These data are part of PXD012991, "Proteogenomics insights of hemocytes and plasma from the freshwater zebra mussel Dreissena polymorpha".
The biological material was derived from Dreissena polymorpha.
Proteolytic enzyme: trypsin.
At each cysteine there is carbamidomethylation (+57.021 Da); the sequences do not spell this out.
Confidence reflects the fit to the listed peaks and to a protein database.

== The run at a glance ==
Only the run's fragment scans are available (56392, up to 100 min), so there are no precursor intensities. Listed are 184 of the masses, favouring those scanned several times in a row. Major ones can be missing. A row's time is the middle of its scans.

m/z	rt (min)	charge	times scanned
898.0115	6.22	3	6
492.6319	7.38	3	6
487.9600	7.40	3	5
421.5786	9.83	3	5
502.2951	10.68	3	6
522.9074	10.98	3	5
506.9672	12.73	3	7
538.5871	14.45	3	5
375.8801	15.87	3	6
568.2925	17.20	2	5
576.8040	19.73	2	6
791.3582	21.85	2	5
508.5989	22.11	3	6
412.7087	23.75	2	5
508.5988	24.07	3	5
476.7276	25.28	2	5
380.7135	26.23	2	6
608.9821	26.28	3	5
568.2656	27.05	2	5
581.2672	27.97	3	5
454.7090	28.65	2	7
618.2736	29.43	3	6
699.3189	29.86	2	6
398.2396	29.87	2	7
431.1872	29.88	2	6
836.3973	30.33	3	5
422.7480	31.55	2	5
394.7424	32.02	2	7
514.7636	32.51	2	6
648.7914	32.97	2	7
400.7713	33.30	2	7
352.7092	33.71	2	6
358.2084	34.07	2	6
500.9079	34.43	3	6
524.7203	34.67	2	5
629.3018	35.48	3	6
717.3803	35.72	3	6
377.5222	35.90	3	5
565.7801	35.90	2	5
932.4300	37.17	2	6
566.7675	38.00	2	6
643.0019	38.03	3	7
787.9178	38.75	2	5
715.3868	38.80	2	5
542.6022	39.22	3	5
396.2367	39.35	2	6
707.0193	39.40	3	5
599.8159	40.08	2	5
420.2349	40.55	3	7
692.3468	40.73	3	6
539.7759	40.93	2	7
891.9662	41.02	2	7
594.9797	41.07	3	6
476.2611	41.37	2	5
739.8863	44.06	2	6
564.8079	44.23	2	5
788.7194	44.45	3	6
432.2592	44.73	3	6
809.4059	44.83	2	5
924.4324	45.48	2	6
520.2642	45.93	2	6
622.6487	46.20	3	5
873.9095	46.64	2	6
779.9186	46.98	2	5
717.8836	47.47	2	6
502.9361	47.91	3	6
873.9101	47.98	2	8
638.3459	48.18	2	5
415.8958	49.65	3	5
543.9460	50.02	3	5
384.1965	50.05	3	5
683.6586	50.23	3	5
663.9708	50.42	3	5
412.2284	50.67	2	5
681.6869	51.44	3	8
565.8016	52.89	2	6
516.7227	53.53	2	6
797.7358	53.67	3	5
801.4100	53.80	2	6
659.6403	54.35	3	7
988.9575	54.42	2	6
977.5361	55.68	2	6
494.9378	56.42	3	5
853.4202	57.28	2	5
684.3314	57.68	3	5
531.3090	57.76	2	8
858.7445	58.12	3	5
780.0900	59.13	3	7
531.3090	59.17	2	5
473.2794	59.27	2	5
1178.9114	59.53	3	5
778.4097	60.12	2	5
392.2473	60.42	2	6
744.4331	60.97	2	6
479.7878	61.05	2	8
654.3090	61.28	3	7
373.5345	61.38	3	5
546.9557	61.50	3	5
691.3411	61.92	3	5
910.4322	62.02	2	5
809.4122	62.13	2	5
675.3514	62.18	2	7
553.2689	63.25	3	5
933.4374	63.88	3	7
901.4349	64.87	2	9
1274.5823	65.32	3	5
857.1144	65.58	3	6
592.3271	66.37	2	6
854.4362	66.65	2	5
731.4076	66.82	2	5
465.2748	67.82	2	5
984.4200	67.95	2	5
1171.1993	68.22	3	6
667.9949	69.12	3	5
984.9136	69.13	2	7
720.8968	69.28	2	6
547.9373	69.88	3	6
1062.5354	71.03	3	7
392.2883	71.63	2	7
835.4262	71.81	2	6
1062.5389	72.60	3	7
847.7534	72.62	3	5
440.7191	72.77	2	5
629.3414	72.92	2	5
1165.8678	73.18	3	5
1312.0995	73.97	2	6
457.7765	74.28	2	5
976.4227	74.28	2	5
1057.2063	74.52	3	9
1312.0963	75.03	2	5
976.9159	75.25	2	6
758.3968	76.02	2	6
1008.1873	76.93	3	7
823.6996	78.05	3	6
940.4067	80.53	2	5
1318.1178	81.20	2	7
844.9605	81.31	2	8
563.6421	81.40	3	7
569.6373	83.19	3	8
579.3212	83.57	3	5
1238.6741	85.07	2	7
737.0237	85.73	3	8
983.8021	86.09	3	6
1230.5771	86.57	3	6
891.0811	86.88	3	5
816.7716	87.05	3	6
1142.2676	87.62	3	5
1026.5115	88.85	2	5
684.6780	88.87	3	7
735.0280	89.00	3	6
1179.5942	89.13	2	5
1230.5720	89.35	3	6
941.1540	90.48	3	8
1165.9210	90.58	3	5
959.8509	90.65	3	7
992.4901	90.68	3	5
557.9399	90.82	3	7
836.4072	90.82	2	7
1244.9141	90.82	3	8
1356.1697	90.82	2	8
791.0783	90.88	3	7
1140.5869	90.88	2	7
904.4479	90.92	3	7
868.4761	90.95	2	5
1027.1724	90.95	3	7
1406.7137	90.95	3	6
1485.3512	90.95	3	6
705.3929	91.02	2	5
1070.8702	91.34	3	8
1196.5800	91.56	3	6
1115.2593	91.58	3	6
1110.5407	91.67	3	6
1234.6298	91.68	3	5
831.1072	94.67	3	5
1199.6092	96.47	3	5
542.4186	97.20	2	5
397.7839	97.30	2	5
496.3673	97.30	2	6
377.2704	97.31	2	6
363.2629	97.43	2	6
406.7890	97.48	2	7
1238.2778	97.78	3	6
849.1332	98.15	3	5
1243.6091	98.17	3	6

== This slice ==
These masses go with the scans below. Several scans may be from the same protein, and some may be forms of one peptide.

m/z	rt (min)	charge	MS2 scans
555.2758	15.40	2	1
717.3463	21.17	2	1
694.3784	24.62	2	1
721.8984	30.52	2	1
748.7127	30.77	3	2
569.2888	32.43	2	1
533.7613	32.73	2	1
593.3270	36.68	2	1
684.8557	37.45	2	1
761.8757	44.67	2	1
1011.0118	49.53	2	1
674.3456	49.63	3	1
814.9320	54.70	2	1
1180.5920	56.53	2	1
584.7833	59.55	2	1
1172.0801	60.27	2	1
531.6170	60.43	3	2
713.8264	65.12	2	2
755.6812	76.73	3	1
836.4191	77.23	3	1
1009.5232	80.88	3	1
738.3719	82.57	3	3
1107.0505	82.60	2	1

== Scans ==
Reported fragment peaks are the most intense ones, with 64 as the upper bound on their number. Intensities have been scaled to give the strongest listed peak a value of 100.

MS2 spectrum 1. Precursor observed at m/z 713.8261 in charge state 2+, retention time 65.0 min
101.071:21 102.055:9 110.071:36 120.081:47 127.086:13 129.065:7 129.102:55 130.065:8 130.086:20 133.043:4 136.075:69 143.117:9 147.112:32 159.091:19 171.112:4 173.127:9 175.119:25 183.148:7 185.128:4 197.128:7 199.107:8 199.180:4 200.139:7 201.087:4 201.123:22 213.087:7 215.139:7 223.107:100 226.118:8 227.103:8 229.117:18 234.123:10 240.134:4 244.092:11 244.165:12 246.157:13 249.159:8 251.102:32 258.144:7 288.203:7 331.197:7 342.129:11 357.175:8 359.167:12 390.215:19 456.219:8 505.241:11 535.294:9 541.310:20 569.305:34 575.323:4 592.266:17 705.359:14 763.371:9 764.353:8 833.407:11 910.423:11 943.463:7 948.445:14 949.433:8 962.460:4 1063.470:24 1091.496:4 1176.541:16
Fragment assignments: 147.11 -> y1 +K | 390.22 -> y3 +GW | 505.24 -> y4 +D | 592.27 -> y5 +S | 705.36 -> y6 +L | 833.41 -> y7 +Q | 948.45 -> y8 +D | 1063.47 -> y9 +D | 1176.54 -> y10 +L | 251.10 -> b2 +SY | 129.10 -> y1-H2O | 130.09 -> y1-NH3 | 223.11 -> a2 | 357.18 -> int DQL | 101.07 -> Q immonium | 136.08 -> Y immonium | 159.09 -> W immonium
Peptide matches:
* SYLDDQLSDGWK [99%]
From: MICOS complex subunit MIC60 (DPMN_163049, A0A9D4EQH3)

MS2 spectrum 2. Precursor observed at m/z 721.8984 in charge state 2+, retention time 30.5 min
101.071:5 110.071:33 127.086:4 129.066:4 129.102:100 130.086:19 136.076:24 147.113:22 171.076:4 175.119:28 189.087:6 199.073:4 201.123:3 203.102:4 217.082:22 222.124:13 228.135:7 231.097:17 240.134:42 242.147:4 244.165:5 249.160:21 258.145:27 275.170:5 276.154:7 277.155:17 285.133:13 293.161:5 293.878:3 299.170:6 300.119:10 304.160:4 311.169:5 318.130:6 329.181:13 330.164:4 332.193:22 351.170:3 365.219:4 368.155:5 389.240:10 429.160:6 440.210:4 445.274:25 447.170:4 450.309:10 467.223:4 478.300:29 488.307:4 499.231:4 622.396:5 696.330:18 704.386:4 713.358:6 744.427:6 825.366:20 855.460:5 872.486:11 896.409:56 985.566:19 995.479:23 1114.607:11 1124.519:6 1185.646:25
Fragment assignments: 147.11 -> y1 +K | 276.15 -> y2 +E | 389.24 -> y3 +L | 488.31 -> y4 +V | 744.43 -> y6 +QQ | 872.49 -> y7 +Q | 985.57 -> y8 +L | 1114.61 -> y9 +E | 1185.65 -> y10 +A | 258.15 -> b2 +EK | 329.18 -> b3 +A | 129.10 -> y1-H2O | 130.09 -> y1-NH3 | 855.46 -> y7-NH3 | 240.13 -> b2-H2O | 311.17 -> b3-H2O | 440.21 -> b4-H2O | 101.07 -> Q immonium
Peptide matches:
* EKAELQQQVLEK [99%]
From: MICOS complex subunit MIC60 (DPMN_163049, A0A9D4EQH3)

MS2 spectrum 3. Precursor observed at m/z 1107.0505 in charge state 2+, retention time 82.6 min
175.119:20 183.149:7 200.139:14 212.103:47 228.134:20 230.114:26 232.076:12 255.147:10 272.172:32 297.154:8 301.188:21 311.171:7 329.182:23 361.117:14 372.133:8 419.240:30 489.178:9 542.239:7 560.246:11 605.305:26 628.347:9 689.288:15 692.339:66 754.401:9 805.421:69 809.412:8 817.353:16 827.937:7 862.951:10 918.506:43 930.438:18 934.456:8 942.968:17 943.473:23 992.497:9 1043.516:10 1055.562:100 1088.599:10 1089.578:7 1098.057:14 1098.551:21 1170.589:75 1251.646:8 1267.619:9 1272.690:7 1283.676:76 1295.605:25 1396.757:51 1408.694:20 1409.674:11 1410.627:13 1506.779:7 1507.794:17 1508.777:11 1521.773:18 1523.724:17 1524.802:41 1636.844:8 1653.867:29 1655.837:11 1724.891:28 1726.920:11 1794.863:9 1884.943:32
Fragment assignments: 175.12 -> y1 +R | 272.17 -> y2 +P | 419.24 -> y3 +F | 605.31 -> y5 +GE | 692.34 -> y6 +S | 805.42 -> y7 +I | 918.51 -> y8 +I | 1055.56 -> y9 +H | 1170.59 -> y10 +D | 1283.68 -> y11 +L | 1396.76 -> y12 +L | 1653.87 -> y14 +EQ | 1724.89 -> y15 +A | 862.95 -> y15 2+ | 1884.94 -> y16 +C | 942.97 -> y16 2+ | 992.50 -> y17 2+ +V | 230.11 -> b3 +ASA | 329.18 -> b4 +V | 560.25 -> b6 +CA | 689.29 -> b7 +E | 817.35 -> b8 +Q | 930.44 -> b9 +L | 1043.52 -> b10 +L | 1295.61 -> b12 +DH | 1408.69 -> b13 +I | 1521.77 -> b14 +I | 1794.86 -> b17 +SGE | 255.15 -> y2-NH3 | 1507.79 -> y13-NH3 | 754.40 -> y13-NH3 2+ | 1636.84 -> y14-NH3 | 934.46 -> y16-NH3 2+ | 212.10 -> b3-H2O | 311.17 -> b4-H2O | 542.24 -> b6-H2O | 301.19 -> a4 | 1267.62 -> a12 | 1098.06 -> p-H2O 2+ | 1098.55 -> p-NH3 2+ | 232.08 -> int CA | 361.12 -> int CAE | 489.18 -> int CAEQ | 943.47 -> y16 2+ 13C
Peptide matches:
* ASAVCAEQLLDHIISGEFPR [99%]
From: PPM-type phosphatase domain-containing protein (DPMN_093680, A0A9D4L4B5)

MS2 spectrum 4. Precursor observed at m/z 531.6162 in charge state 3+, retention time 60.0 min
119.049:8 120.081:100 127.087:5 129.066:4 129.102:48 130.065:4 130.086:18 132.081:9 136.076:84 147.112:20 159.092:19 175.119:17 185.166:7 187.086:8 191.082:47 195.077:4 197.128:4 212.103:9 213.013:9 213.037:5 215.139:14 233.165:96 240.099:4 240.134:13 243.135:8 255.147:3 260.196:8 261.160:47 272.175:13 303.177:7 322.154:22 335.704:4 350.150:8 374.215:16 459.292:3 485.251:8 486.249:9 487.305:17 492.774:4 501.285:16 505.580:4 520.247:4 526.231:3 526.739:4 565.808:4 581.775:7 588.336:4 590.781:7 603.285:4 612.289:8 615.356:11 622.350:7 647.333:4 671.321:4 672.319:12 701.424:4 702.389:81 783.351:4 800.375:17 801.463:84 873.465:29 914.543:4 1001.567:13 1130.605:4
Fragment assignments: 147.11 -> y1 +K | 260.20 -> y2 +L | 459.29 -> y4 +QA | 588.34 -> y5 +E | 701.42 -> y6 +L | 873.47 -> y8 +GD | 1001.57 -> y9 +K | 501.29 -> y9 2+ | 1130.61 -> y10 +E | 565.81 -> y10 2+ | 622.35 -> y11 2+ +I | 350.15 -> b2 +YW | 129.10 -> y1-H2O | 130.09 -> y1-NH3 | 492.77 -> y9-NH3 2+ | 322.15 -> a2 | 136.08 -> Y immonium | 159.09 -> W immonium
Peptide matches:
* YWIEKGDLEQALK [99%]
From: MICOS complex subunit MIC60 (DPMN_163049, A0A9D4EQH3)
Apparently also in the isolation window: FLVSQLAAGR, charge 2, m/z 531.31; its peaks: 175.12 -> y1 | 261.16 -> b2 | 303.18 -> y3 | 374.22 -> y4 | 615.36 -> y6 | 702.39 -> y7 | 801.46 -> y8 | 914.54 -> y9

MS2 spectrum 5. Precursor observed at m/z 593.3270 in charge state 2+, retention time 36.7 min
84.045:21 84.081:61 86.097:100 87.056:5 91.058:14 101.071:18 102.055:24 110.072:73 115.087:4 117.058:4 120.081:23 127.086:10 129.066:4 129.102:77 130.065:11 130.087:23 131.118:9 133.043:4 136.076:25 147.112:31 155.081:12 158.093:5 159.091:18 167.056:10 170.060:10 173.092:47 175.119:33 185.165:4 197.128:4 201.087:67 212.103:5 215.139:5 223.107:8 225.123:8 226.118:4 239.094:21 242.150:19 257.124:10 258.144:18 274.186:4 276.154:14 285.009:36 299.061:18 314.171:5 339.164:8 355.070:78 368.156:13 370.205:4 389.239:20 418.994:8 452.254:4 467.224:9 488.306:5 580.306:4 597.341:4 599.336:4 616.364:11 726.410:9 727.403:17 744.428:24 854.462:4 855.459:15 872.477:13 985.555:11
Relative to scan 2, this peptide measures about 257.14 Da lighter. Recurring here: scan 2's y1, y2, y3, y4, y6, y7 and y8.
Fragment assignments: 147.11 -> y1 +K | 276.15 -> y2 +E | 389.24 -> y3 +L | 488.31 -> y4 +V | 616.36 -> y5 +Q | 744.43 -> y6 +Q | 872.48 -> y7 +Q | 985.56 -> y8 +L | 201.09 -> b2 +AE | 314.17 -> b3 +L | 129.10 -> y1-H2O | 130.09 -> y1-NH3 | 258.14 -> y2-H2O | 599.34 -> y5-NH3 | 726.41 -> y6-H2O | 727.40 -> y6-NH3 | 854.46 -> y7-H2O | 855.46 -> y7-NH3 | 173.09 -> a2 | 370.21 -> int LQQ | 84.05 -> E-H2O immonium | 84.08 -> K-NH3 immonium | 86.10 -> L/I immonium | 101.07 -> Q immonium | 102.06 -> E immonium
Peptide matches:
* AELQQQVLEK [99%]
From: MICOS complex subunit MIC60 (DPMN_163049, A0A9D4EQH3)

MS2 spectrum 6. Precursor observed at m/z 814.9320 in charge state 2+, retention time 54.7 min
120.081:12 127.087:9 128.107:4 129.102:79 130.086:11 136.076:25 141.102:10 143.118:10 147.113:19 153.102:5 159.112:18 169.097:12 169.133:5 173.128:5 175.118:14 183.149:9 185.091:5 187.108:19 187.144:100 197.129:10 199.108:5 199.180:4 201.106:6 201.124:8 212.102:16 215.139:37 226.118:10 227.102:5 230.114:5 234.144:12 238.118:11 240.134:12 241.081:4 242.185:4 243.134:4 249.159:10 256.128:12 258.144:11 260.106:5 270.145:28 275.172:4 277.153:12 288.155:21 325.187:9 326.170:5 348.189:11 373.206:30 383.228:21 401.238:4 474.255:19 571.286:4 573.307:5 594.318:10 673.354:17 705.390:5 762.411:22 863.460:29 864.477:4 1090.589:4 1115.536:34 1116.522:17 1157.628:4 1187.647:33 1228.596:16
Fragment assignments: 147.11 -> y1 +K | 275.17 -> y2 +Q | 705.39 -> y6 | 762.41 -> y7 +G | 863.46 -> y8 +T | 1090.59 -> y10 +NI | 1187.65 -> y11 +P | 594.32 -> y11 2+ | 187.11 -> b2 +VS | 129.10 -> y1-H2O | 130.09 -> y1-NH3 | 258.14 -> y2-NH3 | 169.10 -> b2-H2O | 256.13 -> b3-H2O | 159.11 -> a2 | 325.19 -> int PNI | 120.08 -> F immonium
Peptide matches:
* VSSPAPNITGPSFVQK [90%]
From: Uncharacterized protein (DPMN_164669, A0A9D4IVU8)

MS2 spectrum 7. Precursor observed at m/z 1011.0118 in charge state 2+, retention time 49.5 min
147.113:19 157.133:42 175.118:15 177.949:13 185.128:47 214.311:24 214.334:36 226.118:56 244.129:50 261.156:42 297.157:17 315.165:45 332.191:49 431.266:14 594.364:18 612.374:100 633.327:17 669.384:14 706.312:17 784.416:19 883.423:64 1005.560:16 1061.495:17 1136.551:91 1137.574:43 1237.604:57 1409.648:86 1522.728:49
Fragment assignments: 147.11 -> y1 +K | 261.16 -> y2 +N | 332.19 -> y3 +A | 431.27 -> y4 +V | 633.33 -> y6 +SD | 883.42 -> y8 +SY | 1136.55 -> y11 +PGV | 1237.60 -> y12 +T | 1409.65 -> y14 +GD | 1522.73 -> y15 +L | 185.13 -> b2 +AI | 612.37 -> b6 | 669.38 -> b7 +G | 784.42 -> b8 +D | 244.13 -> y2-NH3 | 315.17 -> y3-NH3 | 594.36 -> b6-H2O | 157.13 -> a2
Peptide matches:
* AIADKLGDTPGVSYSDVANK [99%]
From: Vacuolar protein sorting-associated protein 16 homolog (DPMN_074824, A0A9D3YFQ0)

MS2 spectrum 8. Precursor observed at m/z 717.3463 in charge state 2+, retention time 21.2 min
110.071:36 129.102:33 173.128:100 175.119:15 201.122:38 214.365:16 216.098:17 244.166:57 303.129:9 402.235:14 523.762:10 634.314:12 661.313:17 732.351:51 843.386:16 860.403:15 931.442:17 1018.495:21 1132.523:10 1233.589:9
Fragment assignments: 244.17 -> y2 +PK | 402.24 -> y4 +GT | 661.31 -> y7 +GSD | 732.35 -> y8 +A | 860.40 -> y9 +Q | 931.44 -> y10 +A | 1018.50 -> y11 +S | 1132.52 -> y12 +N | 1233.59 -> y13 +T | 201.12 -> b2 +SI | 129.10 -> y1-H2O | 843.39 -> y9-NH3 | 173.13 -> a2 | 216.10 -> int TN | 303.13 -> int TNS
Peptide matches:
* SITNSAQAGSDGTPK [99%]
From: Uncharacterized protein (DPMN_164669, A0A9D4IVU8)

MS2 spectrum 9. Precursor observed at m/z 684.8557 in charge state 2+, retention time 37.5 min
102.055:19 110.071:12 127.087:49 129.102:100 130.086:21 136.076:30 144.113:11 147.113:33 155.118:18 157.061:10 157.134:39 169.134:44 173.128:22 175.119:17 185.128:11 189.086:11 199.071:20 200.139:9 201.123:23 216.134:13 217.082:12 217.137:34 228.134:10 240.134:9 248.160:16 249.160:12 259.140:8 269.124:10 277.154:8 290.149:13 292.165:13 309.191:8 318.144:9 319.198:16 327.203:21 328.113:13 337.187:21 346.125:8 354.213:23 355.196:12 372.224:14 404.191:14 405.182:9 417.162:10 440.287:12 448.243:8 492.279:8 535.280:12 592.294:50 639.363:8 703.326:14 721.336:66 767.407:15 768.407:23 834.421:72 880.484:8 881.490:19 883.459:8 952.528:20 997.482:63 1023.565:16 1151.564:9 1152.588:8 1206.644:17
Fragment assignments: 147.11 -> y1 +K | 248.16 -> y2 +T | 535.28 -> y4 +TW | 592.29 -> b5 | 721.34 -> b6 +E | 834.42 -> b7 +L | 129.10 -> y1-H2O | 130.09 -> y1-NH3 | 703.33 -> b6-H2O | 102.06 -> E immonium
Peptide matches:
* TETIFELTWTK [30%]
From: Uncharacterized protein (DPMN_012371, A0A9D4N5P3), if the peptide is right

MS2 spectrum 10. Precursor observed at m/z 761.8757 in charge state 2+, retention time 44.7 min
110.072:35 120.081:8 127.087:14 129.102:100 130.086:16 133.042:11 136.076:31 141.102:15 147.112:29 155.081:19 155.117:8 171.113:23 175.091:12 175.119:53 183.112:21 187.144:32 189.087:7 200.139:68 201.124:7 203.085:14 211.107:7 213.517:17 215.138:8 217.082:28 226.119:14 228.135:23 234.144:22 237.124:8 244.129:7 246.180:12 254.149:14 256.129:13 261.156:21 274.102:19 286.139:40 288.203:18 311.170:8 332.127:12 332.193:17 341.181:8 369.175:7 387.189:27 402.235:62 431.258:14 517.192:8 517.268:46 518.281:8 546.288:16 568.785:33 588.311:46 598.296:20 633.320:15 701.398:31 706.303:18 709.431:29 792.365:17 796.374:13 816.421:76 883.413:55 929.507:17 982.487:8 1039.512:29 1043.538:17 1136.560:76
Against scan 7, this peptide measures about 498.27 Da lighter. The peaks in common include that scan's y1, y2, y3, y4, y6, y8 and y11. Shifted by that mass: scan 7's b7 to 171.11 (b2 here), b8 to 286.14 (b3 here).
Fragment assignments: 147.11 -> y1 +K | 261.16 -> y2 +N | 332.19 -> y3 +A | 431.26 -> y4 +V | 546.29 -> y5 +D | 633.32 -> y6 +S | 796.37 -> y7 +Y | 883.41 -> y8 +S | 982.49 -> y9 +V | 1039.51 -> y10 +G | 1136.56 -> y11 +P | 568.79 -> y11 2+ | 171.11 -> b2 +LG | 286.14 -> b3 +D | 387.19 -> b4 +T | 129.10 -> y1-H2O | 130.09 -> y1-NH3 | 244.13 -> y2-NH3 | 369.18 -> b4-H2O | 254.15 -> int PGV | 256.13 -> int TPG | 274.10 -> int GDT | 341.18 -> int PGVS | 136.08 -> Y immonium
Peptide matches:
* LGDTPGVSYSDVANK [99%]
From: Vacuolar protein sorting-associated protein 16 homolog (DPMN_074824, A0A9D3YFQ0)

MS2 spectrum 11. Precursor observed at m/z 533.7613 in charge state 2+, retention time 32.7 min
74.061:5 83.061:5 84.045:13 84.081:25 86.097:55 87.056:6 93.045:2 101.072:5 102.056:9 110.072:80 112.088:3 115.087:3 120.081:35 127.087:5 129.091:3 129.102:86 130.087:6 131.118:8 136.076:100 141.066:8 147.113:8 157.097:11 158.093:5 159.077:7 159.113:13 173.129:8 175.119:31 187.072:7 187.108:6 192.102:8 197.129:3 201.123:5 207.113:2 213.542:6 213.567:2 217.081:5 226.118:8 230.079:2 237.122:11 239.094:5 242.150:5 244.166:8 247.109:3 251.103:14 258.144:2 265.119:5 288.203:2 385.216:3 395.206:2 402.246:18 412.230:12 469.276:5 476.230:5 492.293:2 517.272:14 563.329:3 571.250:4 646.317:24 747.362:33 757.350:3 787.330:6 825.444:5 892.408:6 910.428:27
Fragment assignments: 175.12 -> y1 +R | 288.20 -> y2 +L | 402.25 -> y3 +N | 517.27 -> y4 +D | 646.32 -> y5 +E | 747.36 -> y6 +T | 910.43 -> y7 +Y | 157.10 -> b2 +GV | 892.41 -> b8 | 158.09 -> y1-NH3 | 385.22 -> y3-NH3 | 129.10 -> a2 | 230.08 -> int DN | 237.12 -> int YT-CO | 247.11 -> int YT-H2O | 265.12 -> int YT | 74.06 -> T immonium | 84.05 -> E-H2O immonium | 86.10 -> L/I immonium | 87.06 -> N immonium | 102.06 -> E immonium | 112.09 -> R-NH3 immonium | 136.08 -> Y immonium
Peptide matches:
* GVYTEDNLR [99%]
From: MICOS complex subunit MIC60 (DPMN_163049, A0A9D4EQH3)

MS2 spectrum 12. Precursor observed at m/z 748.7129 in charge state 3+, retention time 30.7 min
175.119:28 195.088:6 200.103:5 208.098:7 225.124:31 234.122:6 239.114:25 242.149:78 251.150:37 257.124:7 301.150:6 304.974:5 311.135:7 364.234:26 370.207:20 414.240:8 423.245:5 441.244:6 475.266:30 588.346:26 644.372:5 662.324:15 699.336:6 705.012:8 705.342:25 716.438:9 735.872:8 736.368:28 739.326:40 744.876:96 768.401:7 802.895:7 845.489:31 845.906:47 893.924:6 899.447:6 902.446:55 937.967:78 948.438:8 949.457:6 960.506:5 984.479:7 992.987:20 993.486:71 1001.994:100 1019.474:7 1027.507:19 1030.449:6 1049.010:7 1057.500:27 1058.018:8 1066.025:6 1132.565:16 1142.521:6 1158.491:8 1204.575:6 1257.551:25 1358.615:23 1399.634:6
Fragment assignments: 175.12 -> y1 +R | 475.27 -> y4 +TQA | 588.35 -> y5 +I | 716.44 -> y6 +K | 845.49 -> y7 +E | 423.25 -> y7 2+ | 960.51 -> y8 +D | 1204.58 -> y10 +DE | 744.88 -> y12 2+ +QR | 845.91 -> y14 2+ +SD | 902.45 -> y15 2+ +L | 937.97 -> y16 2+ +A | 1001.99 -> y17 2+ +Q | 1066.03 -> y18 2+ +Q | 242.15 -> b2 +LQ | 370.21 -> b3 +Q | 441.24 -> b4 +A | 1399.63 -> b12 | 414.24 -> y7-H2O 2+ | 735.87 -> y12-H2O 2+ | 736.37 -> y12-NH3 2+ | 893.92 -> y15-NH3 2+ | 992.99 -> y17-H2O 2+ | 993.49 -> y17-NH3 2+ | 1057.50 -> y18-NH3 2+ | 225.12 -> b2-NH3 | 200.10 -> int QA | 257.12 -> int QQ | 301.15 -> int TQA
Peptide matches:
* LQQALSDQRDEDEKITQAR [99%]
From: MICOS complex subunit MIC60 (DPMN_163049, A0A9D4EQH3)

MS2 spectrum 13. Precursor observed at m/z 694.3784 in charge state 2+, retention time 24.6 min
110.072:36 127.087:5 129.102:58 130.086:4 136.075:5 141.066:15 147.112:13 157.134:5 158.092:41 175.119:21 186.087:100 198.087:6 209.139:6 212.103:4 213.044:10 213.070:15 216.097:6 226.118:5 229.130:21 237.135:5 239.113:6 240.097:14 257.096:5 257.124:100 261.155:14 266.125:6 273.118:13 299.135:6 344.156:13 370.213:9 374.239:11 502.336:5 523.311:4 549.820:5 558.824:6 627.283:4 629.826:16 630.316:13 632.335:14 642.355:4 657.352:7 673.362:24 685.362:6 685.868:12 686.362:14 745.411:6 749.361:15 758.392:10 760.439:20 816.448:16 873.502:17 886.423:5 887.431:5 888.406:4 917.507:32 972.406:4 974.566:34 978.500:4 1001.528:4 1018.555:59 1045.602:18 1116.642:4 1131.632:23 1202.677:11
Fragment assignments: 147.11 -> y1 +K | 261.16 -> y2 +N | 374.24 -> y3 +L | 502.34 -> y4 +K | 745.41 -> y6 +NE | 816.45 -> y7 +A | 917.51 -> y8 +T | 1018.56 -> y9 +T | 1131.63 -> y10 +L | 1202.68 -> y11 +A | 186.09 -> b2 +NA | 257.12 -> b3 +A | 370.21 -> b4 +L | 886.42 -> b9 | 129.10 -> y1-H2O | 130.09 -> y1-NH3 | 1001.53 -> y9-NH3 | 239.11 -> b3-H2O | 240.10 -> b3-NH3 | 158.09 -> a2 | 229.13 -> a3 | 685.87 -> p-NH3 2+
Peptide matches:
* NAALTTANEKLNK [99%]
From: MICOS complex subunit MIC60 (DPMN_163049, A0A9D4EQH3)

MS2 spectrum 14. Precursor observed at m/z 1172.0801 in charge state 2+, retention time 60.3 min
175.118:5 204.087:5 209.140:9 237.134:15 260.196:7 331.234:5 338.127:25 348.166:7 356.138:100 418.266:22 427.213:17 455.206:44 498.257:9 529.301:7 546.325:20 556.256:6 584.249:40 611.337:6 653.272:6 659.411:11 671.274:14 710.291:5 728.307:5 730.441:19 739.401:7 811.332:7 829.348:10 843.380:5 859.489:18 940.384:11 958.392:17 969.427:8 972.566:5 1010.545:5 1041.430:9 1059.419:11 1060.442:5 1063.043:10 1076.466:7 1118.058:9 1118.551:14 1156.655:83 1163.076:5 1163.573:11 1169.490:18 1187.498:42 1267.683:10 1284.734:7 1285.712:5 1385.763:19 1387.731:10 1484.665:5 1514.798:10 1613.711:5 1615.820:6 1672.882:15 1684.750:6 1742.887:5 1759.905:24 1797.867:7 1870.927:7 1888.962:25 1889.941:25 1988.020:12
Fragment assignments: 260.20 -> y2 +IK | 331.23 -> y3 +A | 418.27 -> y4 +S | 546.33 -> y5 +Q | 659.41 -> y6 +I | 730.44 -> y7 +A | 859.49 -> y8 +E | 972.57 -> y9 +I | 1156.66 -> y11 +PS | 1385.76 -> y13 +TQ | 1514.80 -> y14 +E | 1672.88 -> y16 +GT | 1759.91 -> y17 +S | 1888.96 -> y18 +E | 1988.02 -> y19 +V | 1063.04 -> y20 2+ +H | 356.14 -> b3 +SMH | 455.21 -> b4 +V | 584.25 -> b5 +E | 671.27 -> b6 +S | 728.31 -> b7 +G | 829.35 -> b8 +T | 958.39 -> b9 +E | 1187.50 -> b11 +TQ | 1484.67 -> b14 +PSI | 1613.71 -> b15 +E | 1684.75 -> b16 +A | 529.30 -> y5-NH3 | 1267.68 -> y12-NH3 | 1742.89 -> y17-NH3 | 1870.93 -> y18-H2O | 338.13 -> b3-H2O | 653.27 -> b6-H2O | 710.29 -> b7-H2O | 811.33 -> b8-H2O | 940.38 -> b9-H2O | 1041.43 -> b10-H2O | 1169.49 -> b11-H2O | 427.21 -> a4 | 556.26 -> a5 | 1163.08 -> p-H2O 2+ | 1163.57 -> p-NH3 2+ | 209.14 -> int HV-CO | 237.13 -> int HV | 498.26 -> int PSIEA | 611.34 -> int PSIEAI
Peptide matches:
* SMHVESGTETQPSIEAIQSAIK [99%]
From: PPM-type phosphatase domain-containing protein (DPMN_093680, A0A9D4L4B5)

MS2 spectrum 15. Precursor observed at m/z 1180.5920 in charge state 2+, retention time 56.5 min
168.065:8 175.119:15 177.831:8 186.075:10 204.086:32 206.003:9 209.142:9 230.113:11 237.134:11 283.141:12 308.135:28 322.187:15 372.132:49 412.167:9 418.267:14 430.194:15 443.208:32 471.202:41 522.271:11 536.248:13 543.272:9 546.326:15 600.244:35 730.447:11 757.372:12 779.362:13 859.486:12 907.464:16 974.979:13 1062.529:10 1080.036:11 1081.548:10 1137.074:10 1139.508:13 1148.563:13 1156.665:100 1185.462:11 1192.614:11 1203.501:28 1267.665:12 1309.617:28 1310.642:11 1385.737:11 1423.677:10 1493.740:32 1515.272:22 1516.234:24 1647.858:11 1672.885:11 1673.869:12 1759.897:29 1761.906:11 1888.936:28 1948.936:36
Fragment assignments: 418.27 -> y4 | 546.33 -> y5 +Q | 730.45 -> y7 +AI | 859.49 -> y8 +E | 1156.67 -> y11 +PSI | 1385.74 -> y13 +TQ | 1672.89 -> y16 +GTE | 1759.90 -> y17 +S | 1888.94 -> y18 +E | 372.13 -> b3 +SM[Oxidation]H | 471.20 -> b4 +V | 600.24 -> b5 +E | 1203.50 -> b11 | 1267.67 -> y12-NH3 | 308.14 -> b3-CH4SO | 536.25 -> b5-CH4SO | 1185.46 -> b11-H2O | 443.21 -> a4 | 209.14 -> int HV-CO | 230.11 -> int TQ | 237.13 -> int HV
Peptide matches:
* SM[Oxidation]HVESGTETQPSIEAIQSAIK via the M+1 peak [90%]
From: PPM-type phosphatase domain-containing protein (DPMN_093680, A0A9D4L4B5)

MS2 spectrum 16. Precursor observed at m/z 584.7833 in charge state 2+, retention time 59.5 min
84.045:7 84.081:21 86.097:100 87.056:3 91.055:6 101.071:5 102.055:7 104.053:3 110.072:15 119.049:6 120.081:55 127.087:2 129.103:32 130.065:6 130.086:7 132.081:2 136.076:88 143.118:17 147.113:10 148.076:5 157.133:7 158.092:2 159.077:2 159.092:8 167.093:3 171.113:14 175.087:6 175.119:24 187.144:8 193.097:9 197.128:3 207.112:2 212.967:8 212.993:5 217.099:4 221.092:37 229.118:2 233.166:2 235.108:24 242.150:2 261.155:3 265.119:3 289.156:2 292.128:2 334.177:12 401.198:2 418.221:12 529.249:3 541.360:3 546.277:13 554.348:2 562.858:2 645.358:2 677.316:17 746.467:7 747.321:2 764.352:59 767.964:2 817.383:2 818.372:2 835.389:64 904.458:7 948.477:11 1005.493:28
Fragment assignments: 175.12 -> y1 +R | 418.22 -> y3 +GW | 546.28 -> y4 +Q | 677.32 -> y5 +M | 764.35 -> y6 +S | 835.39 -> y7 +A | 948.48 -> y8 +L | 1005.49 -> y9 +G | 221.09 -> b2 +YG | 334.18 -> b3 +L | 158.09 -> y1-NH3 | 401.20 -> y3-NH3 | 529.25 -> y4-NH3 | 747.32 -> y6-NH3 | 817.38 -> y7-H2O | 193.10 -> a2 | 143.12 -> int GL-CO | 159.08 -> int AS | 171.11 -> int GL | 242.15 -> int GLA | 84.05 -> Q-NH3 immonium | 86.10 -> L/I immonium | 101.07 -> Q immonium | 104.05 -> M immonium | 136.08 -> Y immonium | 159.09 -> W immonium
Peptide matches:
* YGLASMQGWR [99%]
From: PPM-type phosphatase domain-containing protein (DPMN_093680, A0A9D4L4B5)

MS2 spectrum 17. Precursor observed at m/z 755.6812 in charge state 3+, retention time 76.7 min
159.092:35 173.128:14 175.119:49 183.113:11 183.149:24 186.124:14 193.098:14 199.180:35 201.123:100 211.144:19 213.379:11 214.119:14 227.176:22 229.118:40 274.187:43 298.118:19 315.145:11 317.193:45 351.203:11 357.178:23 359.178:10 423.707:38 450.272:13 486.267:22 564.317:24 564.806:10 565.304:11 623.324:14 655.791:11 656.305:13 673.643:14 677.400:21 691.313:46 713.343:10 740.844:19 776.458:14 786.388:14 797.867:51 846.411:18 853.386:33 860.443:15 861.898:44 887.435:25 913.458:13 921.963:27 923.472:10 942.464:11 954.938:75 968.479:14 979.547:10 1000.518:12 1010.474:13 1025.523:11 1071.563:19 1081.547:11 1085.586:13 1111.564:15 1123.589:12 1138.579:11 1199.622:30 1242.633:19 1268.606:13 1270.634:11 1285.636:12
Fragment assignments: 175.12 -> y1 +R | 317.19 -> y3 +AA | 846.41 -> y7 | 423.71 -> y7 2+ | 655.79 -> y11 2+ | 691.31 -> y12 2+ +A | 740.84 -> y13 2+ +V | 797.87 -> y14 2+ +N | 861.90 -> y15 2+ +Q | 954.94 -> y16 2+ +W | 229.12 -> b2 +DL | 357.18 -> b3 +Q | 853.39 -> y15-NH3 2+ | 201.12 -> a2 | 186.12 -> int NV-CO | 214.12 -> int NV | 315.15 -> int QW | 159.09 -> W immonium
Peptide matches:
* DLQWQNVAMAFDEREDAAR [99%]
From: MICOS complex subunit MIC60 (DPMN_163049, A0A9D4EQH3)

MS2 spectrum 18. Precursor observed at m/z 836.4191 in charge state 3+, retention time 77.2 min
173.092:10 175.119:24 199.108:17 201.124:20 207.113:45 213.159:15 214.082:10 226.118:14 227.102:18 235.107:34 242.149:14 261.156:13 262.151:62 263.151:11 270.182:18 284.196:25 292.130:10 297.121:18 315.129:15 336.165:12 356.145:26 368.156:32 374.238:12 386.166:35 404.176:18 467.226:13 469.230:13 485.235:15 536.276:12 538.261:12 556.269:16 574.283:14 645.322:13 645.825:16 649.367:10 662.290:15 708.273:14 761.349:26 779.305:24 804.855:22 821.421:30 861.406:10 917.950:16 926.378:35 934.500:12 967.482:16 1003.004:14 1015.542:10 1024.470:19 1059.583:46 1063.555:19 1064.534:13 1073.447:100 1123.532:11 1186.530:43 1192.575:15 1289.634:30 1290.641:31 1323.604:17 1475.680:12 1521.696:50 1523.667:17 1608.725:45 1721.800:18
Fragment assignments: 175.12 -> y1 +R | 262.15 -> y2 +S | 708.27 -> y6 | 779.31 -> y7 +A | 926.38 -> y8 +F | 1073.45 -> y9 +F | 1186.53 -> y10 +I | 1323.60 -> y11 +H | 1521.70 -> y13 +PT | 761.35 -> y13 2+ | 1608.73 -> y14 +S | 804.86 -> y14 2+ | 1721.80 -> y15 +I | 861.41 -> y15 2+ | 917.95 -> y16 2+ +I | 967.48 -> y17 2+ +V | 1003.00 -> y18 2+ +A | 404.18 -> b5 | 574.28 -> b7 +VA | 214.08 -> b3-H2O | 315.13 -> b4-H2O | 386.17 -> b5-H2O | 485.24 -> b6-H2O | 556.27 -> b7-H2O | 173.09 -> int TA | 199.11 -> int PT | 201.12 -> int IS | 213.16 -> int VI | 242.15 -> int AVA | 270.18 -> int VAV | 284.20 -> int AVI | 336.17 -> int PTH
Peptide matches:
* SGSTAVAVIISPTHIFFANCGDSR [99%]
From: PPM-type phosphatase domain-containing protein (DPMN_093680, A0A9D4L4B5)

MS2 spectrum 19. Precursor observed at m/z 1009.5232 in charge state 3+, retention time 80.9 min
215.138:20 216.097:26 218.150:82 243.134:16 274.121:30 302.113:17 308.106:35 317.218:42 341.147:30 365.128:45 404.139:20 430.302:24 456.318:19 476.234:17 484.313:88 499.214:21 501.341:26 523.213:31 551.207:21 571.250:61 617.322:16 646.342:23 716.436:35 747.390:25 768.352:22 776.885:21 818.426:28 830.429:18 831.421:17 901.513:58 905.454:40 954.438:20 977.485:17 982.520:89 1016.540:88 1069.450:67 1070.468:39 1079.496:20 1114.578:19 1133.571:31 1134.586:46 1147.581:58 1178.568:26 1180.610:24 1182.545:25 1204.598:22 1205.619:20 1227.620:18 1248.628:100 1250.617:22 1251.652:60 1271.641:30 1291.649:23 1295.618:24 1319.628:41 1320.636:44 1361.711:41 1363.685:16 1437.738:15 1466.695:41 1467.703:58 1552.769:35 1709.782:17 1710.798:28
Fragment assignments: 218.15 -> y2 +AK | 317.22 -> y3 +V | 430.30 -> y4 +L | 501.34 -> y5 +A | 716.44 -> y7 +SQ | 901.51 -> y9 +GQ | 1016.54 -> y10 +D | 1147.58 -> y11 +M | 1248.63 -> y12 +T | 1361.71 -> y13 +I | 484.31 -> b4 | 982.52 -> b10 | 1180.61 -> b12 +PT | 1251.65 -> b13 +A | 1437.74 -> b14 +W | 1552.77 -> b15 +D | 776.89 -> b15 2+ | 617.32 -> b13-H2O 2+ | 456.32 -> a4 | 215.14 -> int IT | 216.10 -> int QS | 243.13 -> int LE | 274.12 -> int WD-CO | 302.11 -> int WD | 341.15 -> int PGAD | 499.21 -> int PGADSA | 571.25 -> int PTAWD
Peptide matches:
* KLEIPGADSAPTAWDIITMDGQSQALVAK [99%]
From: Vacuolar protein sorting-associated protein 16 homolog (DPMN_074824, A0A9D3YFQ0)
Apparently also in the isolation window: FCGWFDADLSATGLEEAK, charge 2, m/z 1008.95; its peaks: 308.11 -> b2 | 365.13 -> b3 | 476.23 -> y4 | 551.21 -> b4 | 646.34 -> y6 | 747.39 -> y7 | 818.43 -> y8 | 905.45 -> y9 | 1133.57 -> y11 | 1319.63 -> y13 | 1466.70 -> y14

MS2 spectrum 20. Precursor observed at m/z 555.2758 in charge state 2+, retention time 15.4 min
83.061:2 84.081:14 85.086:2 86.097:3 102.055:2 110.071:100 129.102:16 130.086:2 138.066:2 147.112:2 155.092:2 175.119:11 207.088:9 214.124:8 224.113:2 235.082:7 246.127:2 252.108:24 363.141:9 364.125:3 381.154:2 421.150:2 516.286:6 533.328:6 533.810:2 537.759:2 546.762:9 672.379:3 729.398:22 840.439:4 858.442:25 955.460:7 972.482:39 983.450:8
Fragment assignments: 175.12 -> y1 +R | 516.29 -> y5 | 672.38 -> y7 +GV | 729.40 -> y8 +G | 858.44 -> y9 +E | 972.48 -> y10 +N | 252.11 -> b2 +HN | 381.15 -> b3 +E | 840.44 -> y9-H2O | 955.46 -> y10-NH3 | 235.08 -> b2-NH3 | 363.14 -> b3-H2O | 364.13 -> b3-NH3 | 421.15 -> b4-NH3 | 224.11 -> a2 | 546.76 -> p-NH3 2+ | 86.10 -> L/I immonium | 102.06 -> E immonium | 110.07 -> H immonium
Peptide matches:
* HNEGGVGNGLR [99%]
From: PPM-type phosphatase domain-containing protein (DPMN_093680, A0A9D4L4B5)

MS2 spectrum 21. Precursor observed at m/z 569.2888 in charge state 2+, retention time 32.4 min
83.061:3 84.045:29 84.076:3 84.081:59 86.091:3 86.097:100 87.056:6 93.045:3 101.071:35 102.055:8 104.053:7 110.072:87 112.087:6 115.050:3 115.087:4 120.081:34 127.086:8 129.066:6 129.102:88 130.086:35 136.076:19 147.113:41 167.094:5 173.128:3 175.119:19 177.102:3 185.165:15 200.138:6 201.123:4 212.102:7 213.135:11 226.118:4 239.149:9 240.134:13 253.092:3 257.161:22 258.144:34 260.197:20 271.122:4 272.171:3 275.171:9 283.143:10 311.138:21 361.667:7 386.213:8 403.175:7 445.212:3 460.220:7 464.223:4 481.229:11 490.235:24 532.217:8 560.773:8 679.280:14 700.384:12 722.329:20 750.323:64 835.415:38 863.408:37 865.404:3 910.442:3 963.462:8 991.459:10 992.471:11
Fragment assignments: 147.11 -> y1 +K | 275.17 -> y2 +Q | 403.18 -> b3 +MRD | 532.22 -> b4 +E | 679.28 -> b5 +F | 750.32 -> b6 +A | 863.41 -> b7 +I | 991.46 -> b8 +Q | 129.10 -> y1-H2O | 130.09 -> y1-NH3 | 257.16 -> y2-H2O | 258.14 -> y2-NH3 | 271.12 -> b2-NH3 | 722.33 -> a6 | 835.42 -> a7 | 560.77 -> p-NH3 2+ | 84.05 -> E-H2O immonium | 84.08 -> K-NH3 immonium | 86.10 -> L/I immonium | 101.07 -> Q immonium | 102.06 -> E immonium | 104.05 -> M immonium | 112.09 -> R-NH3 immonium | 120.08 -> F immonium | 992.47 -> b8 13C
Peptide matches:
* MRDEFAIQK [99%]
From: MICOS complex subunit MIC60 (DPMN_163049, A0A9D4EQH3)

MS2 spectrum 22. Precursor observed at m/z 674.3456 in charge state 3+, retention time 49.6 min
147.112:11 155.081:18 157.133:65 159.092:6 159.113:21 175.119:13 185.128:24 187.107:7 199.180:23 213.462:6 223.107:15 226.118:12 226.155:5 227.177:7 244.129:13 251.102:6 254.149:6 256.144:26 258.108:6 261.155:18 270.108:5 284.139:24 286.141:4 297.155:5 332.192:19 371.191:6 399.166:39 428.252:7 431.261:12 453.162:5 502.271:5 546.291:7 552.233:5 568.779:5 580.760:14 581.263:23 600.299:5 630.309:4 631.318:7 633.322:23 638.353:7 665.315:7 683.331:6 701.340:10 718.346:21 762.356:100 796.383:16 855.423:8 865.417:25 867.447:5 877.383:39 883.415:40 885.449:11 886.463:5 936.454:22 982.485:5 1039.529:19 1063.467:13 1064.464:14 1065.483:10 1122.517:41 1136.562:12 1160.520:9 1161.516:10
Same neutral mass as scan 7, in a different charge state and at about the same time. Shared peaks include that scan's b2, y1, y2, y3, y4, y6, y8 and y11.
Fragment assignments: 147.11 -> y1 +K | 261.16 -> y2 +N | 332.19 -> y3 +A | 431.26 -> y4 +V | 546.29 -> y5 +D | 633.32 -> y6 +S | 796.38 -> y7 +Y | 883.42 -> y8 +S | 982.49 -> y9 +V | 1136.56 -> y11 +PG | 568.78 -> y11 2+ | 185.13 -> b2 +AI | 371.19 -> b4 +AD | 1039.53 -> b11 | 244.13 -> y2-NH3 | 865.42 -> y8-H2O | 867.45 -> b9-H2O | 157.13 -> a2 | 254.15 -> int PGV | 286.14 -> int LGD | 428.25 -> int IADK | 453.16 -> int SYSD
Peptide matches:
* AIADKLGDTPGVSYSDVANK [99%]
From: Vacuolar protein sorting-associated protein 16 homolog (DPMN_074824, A0A9D3YFQ0)

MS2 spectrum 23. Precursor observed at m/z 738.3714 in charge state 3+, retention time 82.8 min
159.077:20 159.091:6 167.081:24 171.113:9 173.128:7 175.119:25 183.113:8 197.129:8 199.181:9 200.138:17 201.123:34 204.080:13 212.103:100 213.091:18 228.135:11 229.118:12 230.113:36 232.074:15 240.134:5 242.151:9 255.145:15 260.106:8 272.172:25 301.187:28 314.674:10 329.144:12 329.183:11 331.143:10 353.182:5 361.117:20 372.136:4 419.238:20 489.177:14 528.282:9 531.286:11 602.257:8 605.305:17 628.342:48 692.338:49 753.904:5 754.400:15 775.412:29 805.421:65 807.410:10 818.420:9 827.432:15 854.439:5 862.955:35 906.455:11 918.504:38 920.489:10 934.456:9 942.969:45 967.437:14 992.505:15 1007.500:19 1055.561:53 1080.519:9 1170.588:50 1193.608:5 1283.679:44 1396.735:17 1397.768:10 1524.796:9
The same neutral mass as scan 3, in a different charge state and at about the same time. The peaks in common include scan 3's y7, y8, y9, y10, y11, y15 2+, y16 2+ and y17 2+.
Fragment assignments: 175.12 -> y1 +R | 272.17 -> y2 +P | 419.24 -> y3 +F | 605.31 -> y5 +GE | 692.34 -> y6 +S | 805.42 -> y7 +I | 918.50 -> y8 +I | 1055.56 -> y9 +H | 528.28 -> y9 2+ | 1170.59 -> y10 +D | 1283.68 -> y11 +L | 827.43 -> y14 2+ +EQL | 862.96 -> y15 2+ +A | 942.97 -> y16 2+ +C | 992.51 -> y17 2+ +V | 159.08 -> b2 +AS | 230.11 -> b3 +A | 329.18 -> b4 +V | 255.15 -> y2-NH3 | 753.90 -> y13-H2O 2+ | 754.40 -> y13-NH3 2+ | 818.42 -> y14-H2O 2+ | 854.44 -> y15-NH3 2+ | 934.46 -> y16-NH3 2+ | 212.10 -> b3-H2O | 301.19 -> a4 | 171.11 -> int AV | 173.13 -> int IS-CO | 183.11 -> int IS-H2O | 201.12 -> int IS | 204.08 -> int CA-CO | 229.12 -> int LD | 232.07 -> int CA | 242.15 -> int QL | 260.11 -> int VC | 329.14 -> int AEQ | 331.14 -> int AVC | 361.12 -> int CAE | 489.18 -> int CAEQ
Peptide matches:
* ASAVCAEQLLDHIISGEFPR [99%]
From: PPM-type phosphatase domain-containing protein (DPMN_093680, A0A9D4L4B5)

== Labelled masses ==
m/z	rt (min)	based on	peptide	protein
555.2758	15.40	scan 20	HNEGGVGNGLR	PPM-type phosphatase domain-containing protein (A0A9D4L4B5)
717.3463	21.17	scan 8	SITNSAQAGSDGTPK	Uncharacterized protein (A0A9D4IVU8)
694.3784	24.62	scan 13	NAALTTANEKLNK	MICOS complex subunit MIC60 (A0A9D4EQH3)
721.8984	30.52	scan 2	EKAELQQQVLEK	MICOS complex subunit MIC60 (A0A9D4EQH3)
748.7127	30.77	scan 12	LQQALSDQRDEDEKITQAR	MICOS complex subunit MIC60 (A0A9D4EQH3)
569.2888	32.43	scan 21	MRDEFAIQK	MICOS complex subunit MIC60 (A0A9D4EQH3)
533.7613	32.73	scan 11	GVYTEDNLR	MICOS complex subunit MIC60 (A0A9D4EQH3)
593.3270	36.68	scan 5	AELQQQVLEK	MICOS complex subunit MIC60 (A0A9D4EQH3)
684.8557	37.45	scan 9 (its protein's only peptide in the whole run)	TETIFELTWTK (only a guess)	Uncharacterized protein (A0A9D4N5P3), if the peptide is right (rests on one peptide)
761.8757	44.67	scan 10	LGDTPGVSYSDVANK	Vacuolar protein sorting-associated protein 16 homolog (A0A9D3YFQ0)
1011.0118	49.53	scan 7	AIADKLGDTPGVSYSDVANK	Vacuolar protein sorting-associated protein 16 homolog (A0A9D3YFQ0)
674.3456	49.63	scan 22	AIADKLGDTPGVSYSDVANK	Vacuolar protein sorting-associated protein 16 homolog (A0A9D3YFQ0)
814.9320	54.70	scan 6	VSSPAPNITGPSFVQK	Uncharacterized protein (A0A9D4IVU8)
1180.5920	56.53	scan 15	SM[Oxidation]HVESGTETQPSIEAIQSAIK via the M+1 peak	PPM-type phosphatase domain-containing protein (A0A9D4L4B5)
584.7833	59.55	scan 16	YGLASMQGWR	PPM-type phosphatase domain-containing protein (A0A9D4L4B5)
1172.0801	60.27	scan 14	SMHVESGTETQPSIEAIQSAIK	PPM-type phosphatase domain-containing protein (A0A9D4L4B5)
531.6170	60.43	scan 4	YWIEKGDLEQALK	MICOS complex subunit MIC60 (A0A9D4EQH3)
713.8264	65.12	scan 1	SYLDDQLSDGWK	MICOS complex subunit MIC60 (A0A9D4EQH3)
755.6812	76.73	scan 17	DLQWQNVAMAFDEREDAAR	MICOS complex subunit MIC60 (A0A9D4EQH3)
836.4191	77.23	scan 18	SGSTAVAVIISPTHIFFANCGDSR	PPM-type phosphatase domain-containing protein (A0A9D4L4B5)
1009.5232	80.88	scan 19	KLEIPGADSAPTAWDIITMDGQSQALVAK	Vacuolar protein sorting-associated protein 16 homolog (A0A9D3YFQ0)
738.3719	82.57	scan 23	ASAVCAEQLLDHIISGEFPR	PPM-type phosphatase domain-containing protein (A0A9D4L4B5)
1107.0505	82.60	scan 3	ASAVCAEQLLDHIISGEFPR	PPM-type phosphatase domain-containing protein (A0A9D4L4B5)

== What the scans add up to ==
- Scans 1, 2, 4, 5, 11, 12, 13, 17 and 21: 9 peptides of MICOS complex subunit MIC60 (DPMN_163049, A0A9D4EQH3). These scans cover residues 131-142, 217-228, 289-307, 339-351, 442-460, 468-476, 664-672 and 737-749 of its 795 residues.
- Scans 3, 14, 15, 16, 18, 20 and 23: 5 peptides of PPM-type phosphatase domain-containing protein (DPMN_093680, A0A9D4L4B5). These scans cover residues 13-33, 66-107 and 130-153 of its 394 residues.
- Scans 6 and 8: 2 peptides of Uncharacterized protein (DPMN_164669, A0A9D4IVU8). These scans cover residues 72-86 and 296-311 of its 725 residues.
- Scans 7, 10, 19 and 22: 3 peptides of Vacuolar protein sorting-associated protein 16 homolog (DPMN_074824, A0A9D3YFQ0). These scans cover residues 160-188 and 491-510 of its 652 residues.